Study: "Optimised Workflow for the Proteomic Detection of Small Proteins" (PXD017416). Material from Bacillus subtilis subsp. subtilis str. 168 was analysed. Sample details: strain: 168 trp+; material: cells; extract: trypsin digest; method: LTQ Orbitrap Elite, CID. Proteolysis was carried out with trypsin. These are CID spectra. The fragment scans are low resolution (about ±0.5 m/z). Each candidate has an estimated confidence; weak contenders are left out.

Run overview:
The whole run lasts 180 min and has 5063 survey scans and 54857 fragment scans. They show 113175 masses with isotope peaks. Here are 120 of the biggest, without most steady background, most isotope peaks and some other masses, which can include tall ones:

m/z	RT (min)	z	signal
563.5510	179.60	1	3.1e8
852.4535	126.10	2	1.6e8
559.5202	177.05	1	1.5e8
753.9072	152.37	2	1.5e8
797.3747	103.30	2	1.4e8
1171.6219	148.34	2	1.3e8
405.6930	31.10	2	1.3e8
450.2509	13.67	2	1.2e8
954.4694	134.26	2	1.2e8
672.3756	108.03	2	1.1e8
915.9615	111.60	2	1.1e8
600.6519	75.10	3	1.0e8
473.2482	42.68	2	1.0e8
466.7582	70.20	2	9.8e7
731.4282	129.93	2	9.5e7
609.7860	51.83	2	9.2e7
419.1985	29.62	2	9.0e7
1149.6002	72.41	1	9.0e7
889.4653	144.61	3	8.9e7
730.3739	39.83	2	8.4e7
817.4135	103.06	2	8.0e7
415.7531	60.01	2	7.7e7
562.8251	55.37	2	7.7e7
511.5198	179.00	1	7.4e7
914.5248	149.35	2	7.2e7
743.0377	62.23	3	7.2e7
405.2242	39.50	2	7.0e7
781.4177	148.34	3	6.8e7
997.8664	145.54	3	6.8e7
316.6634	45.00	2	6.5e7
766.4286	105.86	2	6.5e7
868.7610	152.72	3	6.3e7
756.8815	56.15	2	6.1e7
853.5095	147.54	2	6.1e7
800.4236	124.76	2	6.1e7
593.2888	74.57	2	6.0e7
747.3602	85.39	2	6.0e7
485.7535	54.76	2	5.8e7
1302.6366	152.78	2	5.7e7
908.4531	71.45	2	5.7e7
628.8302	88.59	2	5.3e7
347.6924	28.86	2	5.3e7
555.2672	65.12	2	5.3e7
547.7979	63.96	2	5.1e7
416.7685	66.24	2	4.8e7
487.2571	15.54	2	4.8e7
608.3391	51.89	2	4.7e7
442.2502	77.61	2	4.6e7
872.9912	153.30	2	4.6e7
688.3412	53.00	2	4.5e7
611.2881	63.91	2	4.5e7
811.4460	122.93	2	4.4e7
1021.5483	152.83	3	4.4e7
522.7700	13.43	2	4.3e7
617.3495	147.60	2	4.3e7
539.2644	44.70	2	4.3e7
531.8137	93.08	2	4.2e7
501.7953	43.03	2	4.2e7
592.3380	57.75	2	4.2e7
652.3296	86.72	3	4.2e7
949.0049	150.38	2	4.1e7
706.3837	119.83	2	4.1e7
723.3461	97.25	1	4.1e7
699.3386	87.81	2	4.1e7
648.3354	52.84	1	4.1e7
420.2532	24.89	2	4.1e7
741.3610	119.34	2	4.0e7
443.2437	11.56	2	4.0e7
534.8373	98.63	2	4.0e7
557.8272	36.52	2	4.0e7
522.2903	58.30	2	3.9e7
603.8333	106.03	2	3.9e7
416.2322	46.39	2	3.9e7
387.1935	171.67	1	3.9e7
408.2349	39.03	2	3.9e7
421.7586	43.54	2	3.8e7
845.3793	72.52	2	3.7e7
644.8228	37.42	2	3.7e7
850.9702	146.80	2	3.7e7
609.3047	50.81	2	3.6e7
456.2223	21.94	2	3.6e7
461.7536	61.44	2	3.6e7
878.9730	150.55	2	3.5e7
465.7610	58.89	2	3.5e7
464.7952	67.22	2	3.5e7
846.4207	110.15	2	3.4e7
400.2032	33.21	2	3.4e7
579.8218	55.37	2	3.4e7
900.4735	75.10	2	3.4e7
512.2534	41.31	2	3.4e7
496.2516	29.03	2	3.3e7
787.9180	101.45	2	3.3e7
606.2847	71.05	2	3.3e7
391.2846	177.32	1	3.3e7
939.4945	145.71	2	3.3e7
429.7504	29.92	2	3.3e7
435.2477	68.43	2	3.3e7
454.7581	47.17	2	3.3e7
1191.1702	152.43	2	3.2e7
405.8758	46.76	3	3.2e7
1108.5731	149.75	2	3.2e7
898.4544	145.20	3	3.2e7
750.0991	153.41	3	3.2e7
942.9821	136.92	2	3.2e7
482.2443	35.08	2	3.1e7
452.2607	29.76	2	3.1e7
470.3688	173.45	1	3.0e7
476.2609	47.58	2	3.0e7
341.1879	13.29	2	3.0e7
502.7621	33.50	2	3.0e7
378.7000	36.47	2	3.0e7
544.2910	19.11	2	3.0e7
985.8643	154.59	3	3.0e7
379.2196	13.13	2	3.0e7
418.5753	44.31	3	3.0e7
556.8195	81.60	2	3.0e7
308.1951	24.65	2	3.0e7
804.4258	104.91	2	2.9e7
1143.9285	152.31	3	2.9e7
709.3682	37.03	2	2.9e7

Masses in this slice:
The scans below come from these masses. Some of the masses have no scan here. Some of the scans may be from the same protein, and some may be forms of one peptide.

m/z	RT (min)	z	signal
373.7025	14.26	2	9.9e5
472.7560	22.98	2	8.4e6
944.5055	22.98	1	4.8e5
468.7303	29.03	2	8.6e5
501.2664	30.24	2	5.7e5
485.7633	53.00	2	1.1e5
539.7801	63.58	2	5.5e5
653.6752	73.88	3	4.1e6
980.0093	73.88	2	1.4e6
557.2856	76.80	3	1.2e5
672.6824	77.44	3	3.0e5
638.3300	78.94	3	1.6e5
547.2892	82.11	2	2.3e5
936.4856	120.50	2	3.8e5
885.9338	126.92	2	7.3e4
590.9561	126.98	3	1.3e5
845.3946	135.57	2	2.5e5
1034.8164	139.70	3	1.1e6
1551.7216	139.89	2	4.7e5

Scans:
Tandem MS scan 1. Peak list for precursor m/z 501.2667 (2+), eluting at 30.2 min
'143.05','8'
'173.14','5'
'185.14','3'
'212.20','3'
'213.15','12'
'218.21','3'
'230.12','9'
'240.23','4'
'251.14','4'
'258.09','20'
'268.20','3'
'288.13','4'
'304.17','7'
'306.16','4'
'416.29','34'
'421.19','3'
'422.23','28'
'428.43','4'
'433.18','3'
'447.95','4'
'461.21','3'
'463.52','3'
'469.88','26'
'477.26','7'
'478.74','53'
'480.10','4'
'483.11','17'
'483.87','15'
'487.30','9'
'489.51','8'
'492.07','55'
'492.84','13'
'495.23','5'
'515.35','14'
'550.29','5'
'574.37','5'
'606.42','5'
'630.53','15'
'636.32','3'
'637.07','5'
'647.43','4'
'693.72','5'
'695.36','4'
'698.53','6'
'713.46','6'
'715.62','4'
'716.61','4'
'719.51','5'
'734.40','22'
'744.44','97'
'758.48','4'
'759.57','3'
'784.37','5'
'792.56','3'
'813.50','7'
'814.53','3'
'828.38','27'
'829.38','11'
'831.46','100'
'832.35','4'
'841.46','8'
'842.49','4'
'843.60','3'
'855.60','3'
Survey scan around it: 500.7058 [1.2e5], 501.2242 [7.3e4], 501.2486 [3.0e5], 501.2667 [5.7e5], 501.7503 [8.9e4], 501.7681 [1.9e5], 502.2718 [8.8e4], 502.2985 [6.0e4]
Possible sequences:
- [Carbamidomethyl]-ISNDSPIAK (more likely than not, 70%)
Protein: Transcription elongation factor GreA (greA, P80240), if the peptide is right
Assignments: y2 (218.21), a2 (230.12), b2-H2O (240.23), b2 or y5(2+) (258.09), y8(2+) (416.29), b4 (487.30), precursor-H2O(2+) (492.07), y5 (515.35), b5 (574.37), y6 (630.53), y7 (744.44), b7 (784.37), y8-H2O (813.50), y8 (831.46), y8 13C (832.35), b8 (855.60)

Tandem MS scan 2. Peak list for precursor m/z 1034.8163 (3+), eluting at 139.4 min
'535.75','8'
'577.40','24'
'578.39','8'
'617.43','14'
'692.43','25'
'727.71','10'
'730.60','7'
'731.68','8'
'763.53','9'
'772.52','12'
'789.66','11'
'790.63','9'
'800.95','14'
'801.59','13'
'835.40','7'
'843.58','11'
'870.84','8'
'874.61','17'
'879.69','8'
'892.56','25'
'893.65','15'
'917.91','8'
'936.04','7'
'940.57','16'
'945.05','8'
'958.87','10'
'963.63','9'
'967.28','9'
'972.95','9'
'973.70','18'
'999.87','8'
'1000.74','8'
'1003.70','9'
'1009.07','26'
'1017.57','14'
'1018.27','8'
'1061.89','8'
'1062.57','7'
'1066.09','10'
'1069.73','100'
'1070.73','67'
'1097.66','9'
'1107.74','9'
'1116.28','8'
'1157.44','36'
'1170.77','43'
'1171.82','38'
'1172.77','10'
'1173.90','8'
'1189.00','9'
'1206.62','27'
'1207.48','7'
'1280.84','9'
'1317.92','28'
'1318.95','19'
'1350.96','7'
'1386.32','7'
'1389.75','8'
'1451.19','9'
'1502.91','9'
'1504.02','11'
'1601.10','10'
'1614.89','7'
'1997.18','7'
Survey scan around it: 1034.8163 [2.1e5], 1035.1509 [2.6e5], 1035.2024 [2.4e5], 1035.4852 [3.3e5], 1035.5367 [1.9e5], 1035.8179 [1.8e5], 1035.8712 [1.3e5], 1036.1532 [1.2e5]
Possible sequences:
- TVTFVELPDGDEESYTIVGSAEADPFEGK (highly likely, 90%)
Protein: Transcription elongation factor GreA (greA, P80240)
Assignments: y5 (577.40), y5 13C (578.39), y6 (692.43), y7 (763.53), b7-H2O (772.52), y8-H2O (874.61), y8 or b16(2+) (892.56), y9 (963.63), b19-H2O(2+) (1018.27), y11 (1107.74), y22(2+) (1157.44), b22(2+) (1170.77), y12 (1206.62), y12 13C (1207.48)

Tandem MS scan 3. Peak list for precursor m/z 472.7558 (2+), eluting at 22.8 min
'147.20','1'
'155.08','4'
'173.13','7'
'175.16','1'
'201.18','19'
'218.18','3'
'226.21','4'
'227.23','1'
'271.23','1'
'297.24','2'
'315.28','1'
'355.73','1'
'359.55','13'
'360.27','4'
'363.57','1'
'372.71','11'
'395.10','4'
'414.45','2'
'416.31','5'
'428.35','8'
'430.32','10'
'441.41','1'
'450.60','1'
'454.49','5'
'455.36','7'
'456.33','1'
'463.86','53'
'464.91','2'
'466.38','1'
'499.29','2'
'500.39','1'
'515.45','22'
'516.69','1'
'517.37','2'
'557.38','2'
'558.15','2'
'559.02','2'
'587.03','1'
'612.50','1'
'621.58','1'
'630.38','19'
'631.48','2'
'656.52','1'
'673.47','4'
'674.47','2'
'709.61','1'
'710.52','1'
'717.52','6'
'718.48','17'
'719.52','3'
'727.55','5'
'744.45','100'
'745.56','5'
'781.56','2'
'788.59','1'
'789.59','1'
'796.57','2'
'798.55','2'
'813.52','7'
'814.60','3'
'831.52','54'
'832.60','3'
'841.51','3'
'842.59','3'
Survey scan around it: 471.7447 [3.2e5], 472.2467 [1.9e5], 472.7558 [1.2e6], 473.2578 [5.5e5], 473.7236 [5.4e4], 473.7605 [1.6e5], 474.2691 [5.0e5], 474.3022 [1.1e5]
Possible sequences:
- ISNDSPIAK (almost certain, 99%)
Protein: Transcription elongation factor GreA (greA, P80240)
Assignments: a2 (173.13), b2 (201.18), y2 (218.18), y7(2+) (372.71), y8(2+) (416.31), y4 (428.35), b4 (430.32), precursor-H2O(2+) (463.86), b5-H2O (499.29), y5 (515.45), b5 (517.37), y6 (630.38), y6 13C (631.48), y7 (744.45), y7 13C (745.56), b8 (798.55), y8-H2O (813.52), y8-H2O 13C (814.60), y8 (831.52), y8 13C (832.60)

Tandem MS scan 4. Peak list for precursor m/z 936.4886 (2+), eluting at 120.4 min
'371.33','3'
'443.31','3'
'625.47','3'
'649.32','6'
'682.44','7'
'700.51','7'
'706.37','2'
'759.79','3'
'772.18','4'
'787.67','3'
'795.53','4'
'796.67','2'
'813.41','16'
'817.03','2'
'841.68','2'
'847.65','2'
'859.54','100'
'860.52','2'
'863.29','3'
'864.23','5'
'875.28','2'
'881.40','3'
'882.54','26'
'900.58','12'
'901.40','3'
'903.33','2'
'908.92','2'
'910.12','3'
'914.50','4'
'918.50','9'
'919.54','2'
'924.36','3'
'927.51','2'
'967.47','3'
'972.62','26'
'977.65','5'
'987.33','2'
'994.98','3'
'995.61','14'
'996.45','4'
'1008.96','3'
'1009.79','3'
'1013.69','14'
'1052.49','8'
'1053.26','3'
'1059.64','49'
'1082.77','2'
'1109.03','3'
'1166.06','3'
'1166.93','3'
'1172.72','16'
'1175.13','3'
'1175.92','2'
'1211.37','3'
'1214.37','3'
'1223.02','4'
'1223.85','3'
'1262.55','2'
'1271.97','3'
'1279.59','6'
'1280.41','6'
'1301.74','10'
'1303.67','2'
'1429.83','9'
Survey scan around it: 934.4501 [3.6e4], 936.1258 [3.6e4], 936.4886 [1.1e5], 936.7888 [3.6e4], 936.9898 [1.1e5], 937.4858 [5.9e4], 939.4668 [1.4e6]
Possible sequences:
- SELIQEISLPLSEEER (highly likely, 90%)
Protein: Flagellar protein FliT (fliT, P39740)
Assignments: b4 (443.31), y5 (649.32), b6-H2O (682.44), b6 (700.51), b7-H2O (795.53), b7-H2O 13C (796.67), b7 (813.41), y7 (859.54), y7 13C (860.52), b8-H2O (882.54), b8 (900.58), b8 13C (901.40), y8 (972.62), b9-H2O (995.61), b9-H2O 13C (996.45), b9 (1013.69), y9 (1059.64), y10 (1172.72), y11 (1301.74), y12 (1429.83)

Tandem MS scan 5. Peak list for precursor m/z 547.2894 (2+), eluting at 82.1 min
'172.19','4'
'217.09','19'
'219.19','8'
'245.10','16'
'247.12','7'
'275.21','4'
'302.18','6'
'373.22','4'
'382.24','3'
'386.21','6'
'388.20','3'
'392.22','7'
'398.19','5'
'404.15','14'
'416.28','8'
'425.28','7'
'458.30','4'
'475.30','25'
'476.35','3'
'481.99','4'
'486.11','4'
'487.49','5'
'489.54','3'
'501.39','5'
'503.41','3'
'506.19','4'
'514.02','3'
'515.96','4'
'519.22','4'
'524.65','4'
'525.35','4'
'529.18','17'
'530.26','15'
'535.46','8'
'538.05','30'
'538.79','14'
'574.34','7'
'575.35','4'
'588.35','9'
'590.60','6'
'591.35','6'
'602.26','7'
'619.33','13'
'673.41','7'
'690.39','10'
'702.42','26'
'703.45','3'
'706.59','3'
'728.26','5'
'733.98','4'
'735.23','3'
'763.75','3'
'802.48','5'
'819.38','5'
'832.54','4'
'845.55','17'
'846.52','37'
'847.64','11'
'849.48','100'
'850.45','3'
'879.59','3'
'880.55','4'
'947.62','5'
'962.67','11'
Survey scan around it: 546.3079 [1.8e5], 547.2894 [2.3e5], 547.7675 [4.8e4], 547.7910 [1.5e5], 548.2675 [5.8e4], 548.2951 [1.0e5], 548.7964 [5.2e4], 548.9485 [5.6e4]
Possible sequences:
- MLFNLAEQK (almost certain, 99%)
Protein: Uncharacterized amino acid permease YtnA (ytnA, O34618)
Assignments: a2 (217.09), b2 (245.10), y2 (275.21), y3-H2O (386.21), b3 (392.22), y3 (404.15), y7(2+) (425.28), y4-NH3 (458.30), y4 (475.30), y4 13C (476.35), b4 (506.19), precursor-H2O(2+) (538.05), y5 (588.35), b5-NH3 (602.26), b5 (619.33), b6-NH3 (673.41), b6 (690.39), y6 (702.42), y6 13C (703.45), b7-NH3 (802.48), b7 (819.38), y7-NH3 (832.54), y7 (849.48), y7 13C (850.45), b8 (947.62), y8 (962.67)

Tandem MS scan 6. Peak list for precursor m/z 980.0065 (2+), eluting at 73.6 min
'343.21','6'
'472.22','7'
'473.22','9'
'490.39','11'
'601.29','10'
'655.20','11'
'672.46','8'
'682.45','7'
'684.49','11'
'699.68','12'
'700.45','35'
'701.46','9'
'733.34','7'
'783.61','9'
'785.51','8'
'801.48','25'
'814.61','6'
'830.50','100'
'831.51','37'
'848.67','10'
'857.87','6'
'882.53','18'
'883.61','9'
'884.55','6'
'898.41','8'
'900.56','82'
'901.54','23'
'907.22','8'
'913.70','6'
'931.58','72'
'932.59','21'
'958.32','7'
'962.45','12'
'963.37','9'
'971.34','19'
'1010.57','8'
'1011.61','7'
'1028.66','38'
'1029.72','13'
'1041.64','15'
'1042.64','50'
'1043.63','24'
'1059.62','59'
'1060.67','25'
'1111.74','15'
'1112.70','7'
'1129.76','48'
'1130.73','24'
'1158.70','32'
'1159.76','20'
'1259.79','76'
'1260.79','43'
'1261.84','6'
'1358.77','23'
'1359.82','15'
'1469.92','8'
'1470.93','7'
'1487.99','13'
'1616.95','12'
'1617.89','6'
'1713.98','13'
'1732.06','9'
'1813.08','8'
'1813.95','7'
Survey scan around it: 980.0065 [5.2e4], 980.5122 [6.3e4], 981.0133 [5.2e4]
Possible sequences:
- KVDEEVTVQTPGGEMLVK (almost certain, 99%)
Protein: Transcription elongation factor GreA (greA, P80240)
Assignments: b3 (343.21), b4 (472.22), y4 (490.39), b5 (601.29), a6 (672.46), b6-H2O (682.45), b6 (700.45), b6 13C (701.46), y7 (733.34), b7-H2O (783.61), b7 (801.48), y8 (830.50), y8 13C (831.51), b8-H2O (882.53), b8 (900.56), b8 13C (901.54), y9-H2O (913.70), y9 (931.58), y9 13C (932.59), precursor-H2O(2+) (971.34), b9-H2O (1010.57), b9 (1028.66), b9 13C (1029.72), y10-H2O (1041.64), y10-NH3 (1042.64), y10-NH3 13C (1043.63), y10 (1059.62), y10 13C (1060.67), b10-H2O (1111.74), b10 (1129.76), b10 13C (1130.73), y11 (1158.70), y11 13C (1159.76), y12 (1259.79), y12 13C (1260.79), y13 (1358.77), y13 13C (1359.82), b14 or y14-H2O (1469.92), y14 (1487.99), y15 (1616.95), y15 13C (1617.89), b16 (1713.98), y16 (1732.06), b17 (1813.08)

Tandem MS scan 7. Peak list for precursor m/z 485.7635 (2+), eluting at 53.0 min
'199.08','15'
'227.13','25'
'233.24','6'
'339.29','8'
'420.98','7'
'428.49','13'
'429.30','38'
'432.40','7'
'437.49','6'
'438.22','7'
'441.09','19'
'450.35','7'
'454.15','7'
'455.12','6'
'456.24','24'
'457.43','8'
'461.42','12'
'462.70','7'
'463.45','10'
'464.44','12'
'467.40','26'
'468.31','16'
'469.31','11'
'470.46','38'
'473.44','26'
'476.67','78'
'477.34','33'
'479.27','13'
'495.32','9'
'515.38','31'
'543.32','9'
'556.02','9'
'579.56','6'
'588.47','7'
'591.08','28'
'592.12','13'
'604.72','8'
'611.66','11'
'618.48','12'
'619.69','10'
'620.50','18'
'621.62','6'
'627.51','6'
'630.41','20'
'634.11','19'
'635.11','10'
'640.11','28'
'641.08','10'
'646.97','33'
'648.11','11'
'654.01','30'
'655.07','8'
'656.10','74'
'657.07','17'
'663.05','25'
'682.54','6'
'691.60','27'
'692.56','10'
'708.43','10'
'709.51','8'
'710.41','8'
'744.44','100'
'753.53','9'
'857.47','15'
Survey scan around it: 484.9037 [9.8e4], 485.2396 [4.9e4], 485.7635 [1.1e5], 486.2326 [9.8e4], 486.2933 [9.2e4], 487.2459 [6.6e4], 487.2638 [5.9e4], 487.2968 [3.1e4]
Possible sequences: no reliable match

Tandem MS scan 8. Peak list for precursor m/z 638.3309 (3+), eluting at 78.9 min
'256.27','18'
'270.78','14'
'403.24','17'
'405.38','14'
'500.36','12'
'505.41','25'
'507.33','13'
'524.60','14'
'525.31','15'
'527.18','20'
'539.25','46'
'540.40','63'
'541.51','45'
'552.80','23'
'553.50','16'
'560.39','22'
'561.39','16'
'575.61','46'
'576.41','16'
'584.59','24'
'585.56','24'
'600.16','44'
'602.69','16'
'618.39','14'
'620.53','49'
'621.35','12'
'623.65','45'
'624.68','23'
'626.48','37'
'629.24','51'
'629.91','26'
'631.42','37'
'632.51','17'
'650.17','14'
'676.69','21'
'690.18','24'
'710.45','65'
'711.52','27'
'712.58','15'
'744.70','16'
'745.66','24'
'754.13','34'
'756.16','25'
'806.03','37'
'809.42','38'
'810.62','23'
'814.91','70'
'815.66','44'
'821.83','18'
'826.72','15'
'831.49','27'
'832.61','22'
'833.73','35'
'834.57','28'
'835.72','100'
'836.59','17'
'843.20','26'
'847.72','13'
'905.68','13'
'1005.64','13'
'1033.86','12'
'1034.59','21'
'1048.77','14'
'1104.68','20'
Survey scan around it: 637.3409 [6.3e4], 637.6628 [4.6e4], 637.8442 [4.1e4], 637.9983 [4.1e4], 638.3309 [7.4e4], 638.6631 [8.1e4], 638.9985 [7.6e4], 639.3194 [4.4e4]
Possible sequences:
- DKYQDQLNVVAVHMPR (almost certain, 99%)
Protein: Thiol-disulfide oxidoreductase YkuV (ykuV, O31699)
Assignments: y3 (403.24), y7(2+) (405.38), a4 (507.33), y4 (540.40), b9(2+) (552.80), y15(3+) (600.16), b10(2+) (602.69), b5 (650.17), y12(2+) (690.18), y6 (710.45), y6 13C (711.52), y13(2+) (754.13), b13(2+) (756.16), y7 (809.42), b14(2+) (821.83), y14(2+) (835.72), b9 (1104.68)

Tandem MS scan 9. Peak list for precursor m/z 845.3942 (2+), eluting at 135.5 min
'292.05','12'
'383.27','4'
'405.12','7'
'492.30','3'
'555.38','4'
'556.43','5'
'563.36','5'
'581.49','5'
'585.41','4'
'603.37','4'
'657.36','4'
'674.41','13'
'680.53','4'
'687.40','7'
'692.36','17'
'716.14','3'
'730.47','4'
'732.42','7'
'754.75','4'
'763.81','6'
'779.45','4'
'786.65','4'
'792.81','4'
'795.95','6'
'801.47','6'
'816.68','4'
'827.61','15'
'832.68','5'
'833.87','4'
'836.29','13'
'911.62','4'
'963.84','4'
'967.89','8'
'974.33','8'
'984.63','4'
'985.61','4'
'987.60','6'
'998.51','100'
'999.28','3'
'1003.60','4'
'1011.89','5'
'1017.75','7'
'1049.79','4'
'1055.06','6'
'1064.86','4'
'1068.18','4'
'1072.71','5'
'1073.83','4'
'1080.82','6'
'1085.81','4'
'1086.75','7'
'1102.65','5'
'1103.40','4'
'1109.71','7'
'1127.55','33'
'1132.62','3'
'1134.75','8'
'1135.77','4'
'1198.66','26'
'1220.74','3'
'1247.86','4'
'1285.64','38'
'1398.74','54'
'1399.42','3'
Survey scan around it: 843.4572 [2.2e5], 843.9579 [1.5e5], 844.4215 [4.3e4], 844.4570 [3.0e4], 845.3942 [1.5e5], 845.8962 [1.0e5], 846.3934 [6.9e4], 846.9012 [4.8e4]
Possible sequences:
- YQLSAEPDVMDFFK (almost certain, 99%)
Protein: Endoribonuclease YloC (yloC, O34441)
Assignments: b2 (292.05), b3 (405.12), b4 (492.30), y4 (556.43), b5 (563.36), b6-H2O (674.41), y5 (687.40), b6 (692.36), precursor-H2O(2+) (836.29), y8 (998.51), b9 (1003.60), y9 (1127.55), b10 (1134.75), b10 13C (1135.77), y10 (1198.66), y11 (1285.64), y12 (1398.74)

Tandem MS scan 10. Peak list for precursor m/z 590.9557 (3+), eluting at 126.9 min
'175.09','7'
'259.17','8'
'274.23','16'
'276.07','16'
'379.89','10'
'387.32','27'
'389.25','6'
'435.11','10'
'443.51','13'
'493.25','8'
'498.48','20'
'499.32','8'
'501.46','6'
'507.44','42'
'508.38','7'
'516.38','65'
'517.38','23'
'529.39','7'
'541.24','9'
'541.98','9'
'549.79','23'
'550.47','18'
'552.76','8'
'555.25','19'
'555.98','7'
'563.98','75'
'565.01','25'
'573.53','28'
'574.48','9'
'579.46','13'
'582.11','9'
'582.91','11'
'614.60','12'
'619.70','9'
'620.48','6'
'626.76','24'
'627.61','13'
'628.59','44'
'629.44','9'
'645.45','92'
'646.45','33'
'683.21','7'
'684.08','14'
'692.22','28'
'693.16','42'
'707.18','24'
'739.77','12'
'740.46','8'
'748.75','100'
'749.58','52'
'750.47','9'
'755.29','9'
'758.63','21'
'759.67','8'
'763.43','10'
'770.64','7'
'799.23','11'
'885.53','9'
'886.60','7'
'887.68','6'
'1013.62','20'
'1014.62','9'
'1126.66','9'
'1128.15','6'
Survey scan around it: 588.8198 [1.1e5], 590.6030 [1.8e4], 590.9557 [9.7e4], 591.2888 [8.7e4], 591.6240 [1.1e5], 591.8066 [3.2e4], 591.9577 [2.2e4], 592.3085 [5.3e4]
Possible sequences:
- DC[Carbamidomethyl]LMHIDQLEELVR (almost certain, 99%)
Protein: Endoribonuclease YloC (yloC, O34441)
Assignments: y1 (175.09), y2 (274.23), b2 (276.07), y6(2+) (379.89), y3 (387.32), b3 (389.25), b7(2+) (443.51), y8(2+) (501.46), b8(2+) (507.44), y4 (516.38), y4 13C (517.38), y13(3+) (552.76), b9(2+) (563.98), y10(2+) (626.76), b10(2+) (628.59), y5 (645.45), y5 13C (646.45), y11(2+) (692.22), b11(2+) (693.16), y12(2+) (748.75), y6 (758.63), y6 13C (759.67), b13(2+) (799.23), b7 (885.53), b8 (1013.62), b8 13C (1014.62), b9 (1126.66)

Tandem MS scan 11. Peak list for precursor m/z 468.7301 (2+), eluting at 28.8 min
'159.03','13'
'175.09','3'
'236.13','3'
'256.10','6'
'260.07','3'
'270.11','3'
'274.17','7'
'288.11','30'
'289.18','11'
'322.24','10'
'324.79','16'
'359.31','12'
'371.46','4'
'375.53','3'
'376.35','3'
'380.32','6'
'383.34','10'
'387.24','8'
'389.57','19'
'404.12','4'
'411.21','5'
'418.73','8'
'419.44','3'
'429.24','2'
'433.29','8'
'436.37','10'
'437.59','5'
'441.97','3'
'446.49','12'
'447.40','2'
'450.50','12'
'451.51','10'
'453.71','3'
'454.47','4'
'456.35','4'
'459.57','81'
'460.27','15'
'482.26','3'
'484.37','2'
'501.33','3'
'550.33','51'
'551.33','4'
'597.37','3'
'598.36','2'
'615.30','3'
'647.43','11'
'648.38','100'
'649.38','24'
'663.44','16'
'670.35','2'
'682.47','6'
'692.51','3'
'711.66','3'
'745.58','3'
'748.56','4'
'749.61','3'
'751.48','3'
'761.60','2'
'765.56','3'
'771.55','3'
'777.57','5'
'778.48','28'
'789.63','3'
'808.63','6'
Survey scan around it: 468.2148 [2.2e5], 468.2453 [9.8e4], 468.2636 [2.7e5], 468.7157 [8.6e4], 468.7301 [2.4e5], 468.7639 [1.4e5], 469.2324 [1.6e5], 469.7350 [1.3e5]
Possible sequences:
- ASDINNFR (almost certain, 99%)
Protein: Uncharacterized protein YtoQ (ytoQ, O34305)
Assignments: b2 (159.03), y1 (175.09), b3-H2O (256.10), b3 (274.17), y2 (322.24), b4 (387.24), y7(2+) (433.29), y3 (436.37), precursor-H2O(2+) (459.57), b5 (501.33), y4 (550.33), y4 13C (551.33), b6-H2O (597.37), b6 (615.30), y5 (663.44), y6 (778.48)

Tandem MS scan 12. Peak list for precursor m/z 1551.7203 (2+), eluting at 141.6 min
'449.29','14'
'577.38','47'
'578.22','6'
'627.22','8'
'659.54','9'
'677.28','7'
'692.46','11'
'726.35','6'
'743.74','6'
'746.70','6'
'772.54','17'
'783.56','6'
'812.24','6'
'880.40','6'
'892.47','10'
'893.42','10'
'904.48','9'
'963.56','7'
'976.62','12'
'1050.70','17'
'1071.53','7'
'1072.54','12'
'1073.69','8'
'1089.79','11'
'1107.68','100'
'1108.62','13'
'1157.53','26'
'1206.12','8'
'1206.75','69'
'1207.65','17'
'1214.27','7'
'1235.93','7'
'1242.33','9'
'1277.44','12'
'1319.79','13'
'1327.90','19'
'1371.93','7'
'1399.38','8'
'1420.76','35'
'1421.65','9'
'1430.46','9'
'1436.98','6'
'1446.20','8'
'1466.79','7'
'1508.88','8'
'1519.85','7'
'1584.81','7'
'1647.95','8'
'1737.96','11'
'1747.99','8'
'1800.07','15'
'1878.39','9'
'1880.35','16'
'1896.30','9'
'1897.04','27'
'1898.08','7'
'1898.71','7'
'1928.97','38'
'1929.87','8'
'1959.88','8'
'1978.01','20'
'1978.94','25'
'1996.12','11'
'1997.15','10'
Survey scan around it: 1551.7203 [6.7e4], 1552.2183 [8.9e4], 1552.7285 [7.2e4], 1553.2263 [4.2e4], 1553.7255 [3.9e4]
Same neutral mass as scan 2, at another charge, but 2 min later. Recurring here: scan 2's y5, y6, y9, y11 and y12.
Possible sequences:
- TVTFVELPDGDEESYTIVGSAEADPFEGK (almost certain, 99%)
Protein: Transcription elongation factor GreA (greA, P80240)
Assignments: b4 (449.29), y5 (577.38), y5 13C (578.22), b6-H2O (659.54), b6 (677.28), y6 (692.46), b7-H2O (772.54), y15-H2O(2+) (783.56), y8 (892.47), y9 (963.56), y10 (1050.70), y11 (1107.68), y11 13C (1108.62), y12 (1206.75), y12 13C (1207.65), y13 (1319.79), y25(2+) (1327.90), y14 (1420.76), y14 13C (1421.65), b14 (1519.85), y17 (1800.07), b17 (1897.04), b17 13C (1898.08), y18 (1928.97), y18 13C (1929.87), b18-H2O (1978.01), b18-H2O 13C (1978.94), b18 (1996.12), b18 13C (1997.15)

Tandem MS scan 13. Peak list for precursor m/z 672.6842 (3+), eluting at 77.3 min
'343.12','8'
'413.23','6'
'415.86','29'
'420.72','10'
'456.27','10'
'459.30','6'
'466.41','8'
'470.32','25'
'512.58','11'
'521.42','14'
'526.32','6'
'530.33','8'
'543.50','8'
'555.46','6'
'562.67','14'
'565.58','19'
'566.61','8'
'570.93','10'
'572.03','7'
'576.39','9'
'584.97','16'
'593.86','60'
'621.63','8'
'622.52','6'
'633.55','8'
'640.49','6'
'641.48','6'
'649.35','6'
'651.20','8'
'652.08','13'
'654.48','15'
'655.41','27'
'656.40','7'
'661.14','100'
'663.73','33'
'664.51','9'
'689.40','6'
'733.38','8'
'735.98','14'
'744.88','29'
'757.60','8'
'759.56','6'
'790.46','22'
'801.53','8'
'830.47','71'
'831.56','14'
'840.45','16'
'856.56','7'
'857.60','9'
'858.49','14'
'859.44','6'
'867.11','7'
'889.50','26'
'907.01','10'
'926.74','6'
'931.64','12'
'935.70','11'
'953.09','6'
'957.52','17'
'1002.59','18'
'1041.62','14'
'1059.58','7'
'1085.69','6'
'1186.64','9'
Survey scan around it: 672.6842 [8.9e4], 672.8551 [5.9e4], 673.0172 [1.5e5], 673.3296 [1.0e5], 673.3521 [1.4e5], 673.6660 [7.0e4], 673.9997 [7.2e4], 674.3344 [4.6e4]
Possible sequences:
- [Carbamidomethyl]-KVDEEVTVQTPGGEMLVK (less likely, 30%)
- KVDE[Carbamidomethyl]EVTVQTPGGEMLVK (less likely, 15%)
- KVDEE[Carbamidomethyl]VTVQTPGGEMLVK (less likely, 15%)
- KVD[Carbamidomethyl]EEVTVQTPGGEMLVK (less likely, 5%)
Same sequence; the site is what is uncertain.
Protein: Transcription elongation factor GreA (greA, P80240), if the peptide is right
Assignments, taking the likeliest candidate: y8(2+) (415.86), y9(2+) (466.41), y10-H2O(2+) (521.42), y10(2+) (530.33), b9(2+) (543.50), b10-H2O(2+) (584.97), b10(2+) (593.86), b11-H2O(2+) (633.55), y7 (733.38), y14(2+) (744.88), b6 (757.60), y8 (830.47), y8 13C (831.56), b7-H2O (840.45), y16-H2O(2+) (857.60), b7 (858.49), b7 13C (859.44), y9 (931.64), b17(2+) (935.70), b8 (957.52), y10 (1059.58), b9 (1085.69), b10 (1186.64)

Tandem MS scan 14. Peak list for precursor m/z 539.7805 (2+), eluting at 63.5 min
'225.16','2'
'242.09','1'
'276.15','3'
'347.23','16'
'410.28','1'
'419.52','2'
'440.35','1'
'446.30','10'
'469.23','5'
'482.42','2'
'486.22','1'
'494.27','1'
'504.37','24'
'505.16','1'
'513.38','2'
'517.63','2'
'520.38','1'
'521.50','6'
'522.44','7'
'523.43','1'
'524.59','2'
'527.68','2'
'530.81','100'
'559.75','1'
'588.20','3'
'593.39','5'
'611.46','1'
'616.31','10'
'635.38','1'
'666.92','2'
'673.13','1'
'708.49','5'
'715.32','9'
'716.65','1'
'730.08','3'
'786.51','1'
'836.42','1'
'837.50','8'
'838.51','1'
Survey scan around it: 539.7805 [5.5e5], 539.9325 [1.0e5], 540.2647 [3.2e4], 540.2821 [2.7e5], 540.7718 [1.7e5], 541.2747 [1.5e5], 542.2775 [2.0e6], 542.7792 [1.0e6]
Possible sequences:
- QIEDFVATR (almost certain, 99%)
Protein: Flagellar protein FliT (fliT, P39740)
Assignments: y2 (276.15), y3 (347.23), y4 (446.30), b4-NH3 (469.23), precursor-H2O(2+) (530.81), y5 (593.39), b5-NH3 (616.31), y6 (708.49), b6-NH3 (715.32), y7 (837.50), y7 13C (838.51)

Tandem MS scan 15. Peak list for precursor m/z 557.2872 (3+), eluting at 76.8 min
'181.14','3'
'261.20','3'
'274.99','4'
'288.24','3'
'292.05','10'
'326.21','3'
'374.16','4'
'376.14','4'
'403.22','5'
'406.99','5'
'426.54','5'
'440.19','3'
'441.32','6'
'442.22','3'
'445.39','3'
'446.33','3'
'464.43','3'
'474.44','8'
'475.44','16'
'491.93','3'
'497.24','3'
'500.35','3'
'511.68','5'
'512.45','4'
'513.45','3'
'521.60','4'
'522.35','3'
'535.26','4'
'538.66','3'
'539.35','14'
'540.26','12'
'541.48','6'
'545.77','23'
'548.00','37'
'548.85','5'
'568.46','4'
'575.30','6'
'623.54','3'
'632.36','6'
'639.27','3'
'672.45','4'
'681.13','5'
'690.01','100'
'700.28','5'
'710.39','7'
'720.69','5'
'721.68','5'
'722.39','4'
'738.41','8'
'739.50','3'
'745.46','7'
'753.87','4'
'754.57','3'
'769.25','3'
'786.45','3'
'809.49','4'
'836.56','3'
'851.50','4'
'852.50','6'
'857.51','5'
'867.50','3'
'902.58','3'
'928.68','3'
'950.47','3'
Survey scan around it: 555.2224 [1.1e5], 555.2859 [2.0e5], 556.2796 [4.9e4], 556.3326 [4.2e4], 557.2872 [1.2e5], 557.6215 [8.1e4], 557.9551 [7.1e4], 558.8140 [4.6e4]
Compared with scan 8, this peptide measures about 243.13 Da lighter. Recurring here: scan 8's y3, y6, y7 and y12(2+). Shifted by that mass, divided by the ion's charge: that scan's y13(2+) to 632.36 (y11(2+) here).
Possible sequences:
- YQDQLNVVAVHMPR (almost certain, 99%)
Protein: Thiol-disulfide oxidoreductase YkuV (ykuV, O31699)
Assignments: b2 (292.05), y3 (403.22), b4 (535.26), y11(2+) (632.36), y5 (639.27), y12(2+) (690.01), y6 (710.39), y7 (809.49)

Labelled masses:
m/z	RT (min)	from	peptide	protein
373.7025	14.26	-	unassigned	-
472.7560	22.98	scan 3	ISNDSPIAK	greA
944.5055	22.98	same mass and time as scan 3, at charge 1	ISNDSPIAK	greA
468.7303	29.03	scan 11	ASDINNFR	ytoQ
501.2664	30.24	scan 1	[Carbamidomethyl]-ISNDSPIAK (uncertain)	greA, if the peptide is right
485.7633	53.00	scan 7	unassigned	-
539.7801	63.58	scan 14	QIEDFVATR	fliT
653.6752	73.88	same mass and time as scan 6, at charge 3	KVDEEVTVQTPGGEMLVK	greA
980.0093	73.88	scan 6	KVDEEVTVQTPGGEMLVK	greA
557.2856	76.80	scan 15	YQDQLNVVAVHMPR	ykuV
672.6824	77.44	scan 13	[Carbamidomethyl]-KVDEEVTVQTPGGEMLVK (only a guess)	greA, if the peptide is right
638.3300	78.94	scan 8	DKYQDQLNVVAVHMPR	ykuV
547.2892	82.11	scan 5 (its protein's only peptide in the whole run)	MLFNLAEQK	ytnA (rests on one peptide)
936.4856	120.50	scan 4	SELIQEISLPLSEEER	fliT
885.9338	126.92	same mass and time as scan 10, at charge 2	DC[Carbamidomethyl]LMHIDQLEELVR	yloC
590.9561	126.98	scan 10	DC[Carbamidomethyl]LMHIDQLEELVR	yloC
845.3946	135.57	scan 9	YQLSAEPDVMDFFK	yloC
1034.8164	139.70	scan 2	TVTFVELPDGDEESYTIVGSAEADPFEGK	greA
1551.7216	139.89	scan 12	TVTFVELPDGDEESYTIVGSAEADPFEGK	greA

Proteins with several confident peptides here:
- Scans 2, 3, 6 and 12: 3 peptides of Transcription elongation factor GreA (greA, P80240). These scans cover residues 92-129 and 135-152 of its 157 residues. Scans 1 and 13 may belong here too.
- Scans 4 and 14: 2 peptides of Flagellar protein FliT (fliT, P39740). These scans cover residues 30-54 of its 113 residues.
- Scans 8 and 15: 2 peptides of Thiol-disulfide oxidoreductase YkuV (ykuV, O31699). These scans cover residues 56-71 of its 148 residues.
- Scans 9 and 10: 2 peptides of Endoribonuclease YloC (yloC, O34441). These scans cover residues 99-112 and 158-171 of its 291 residues.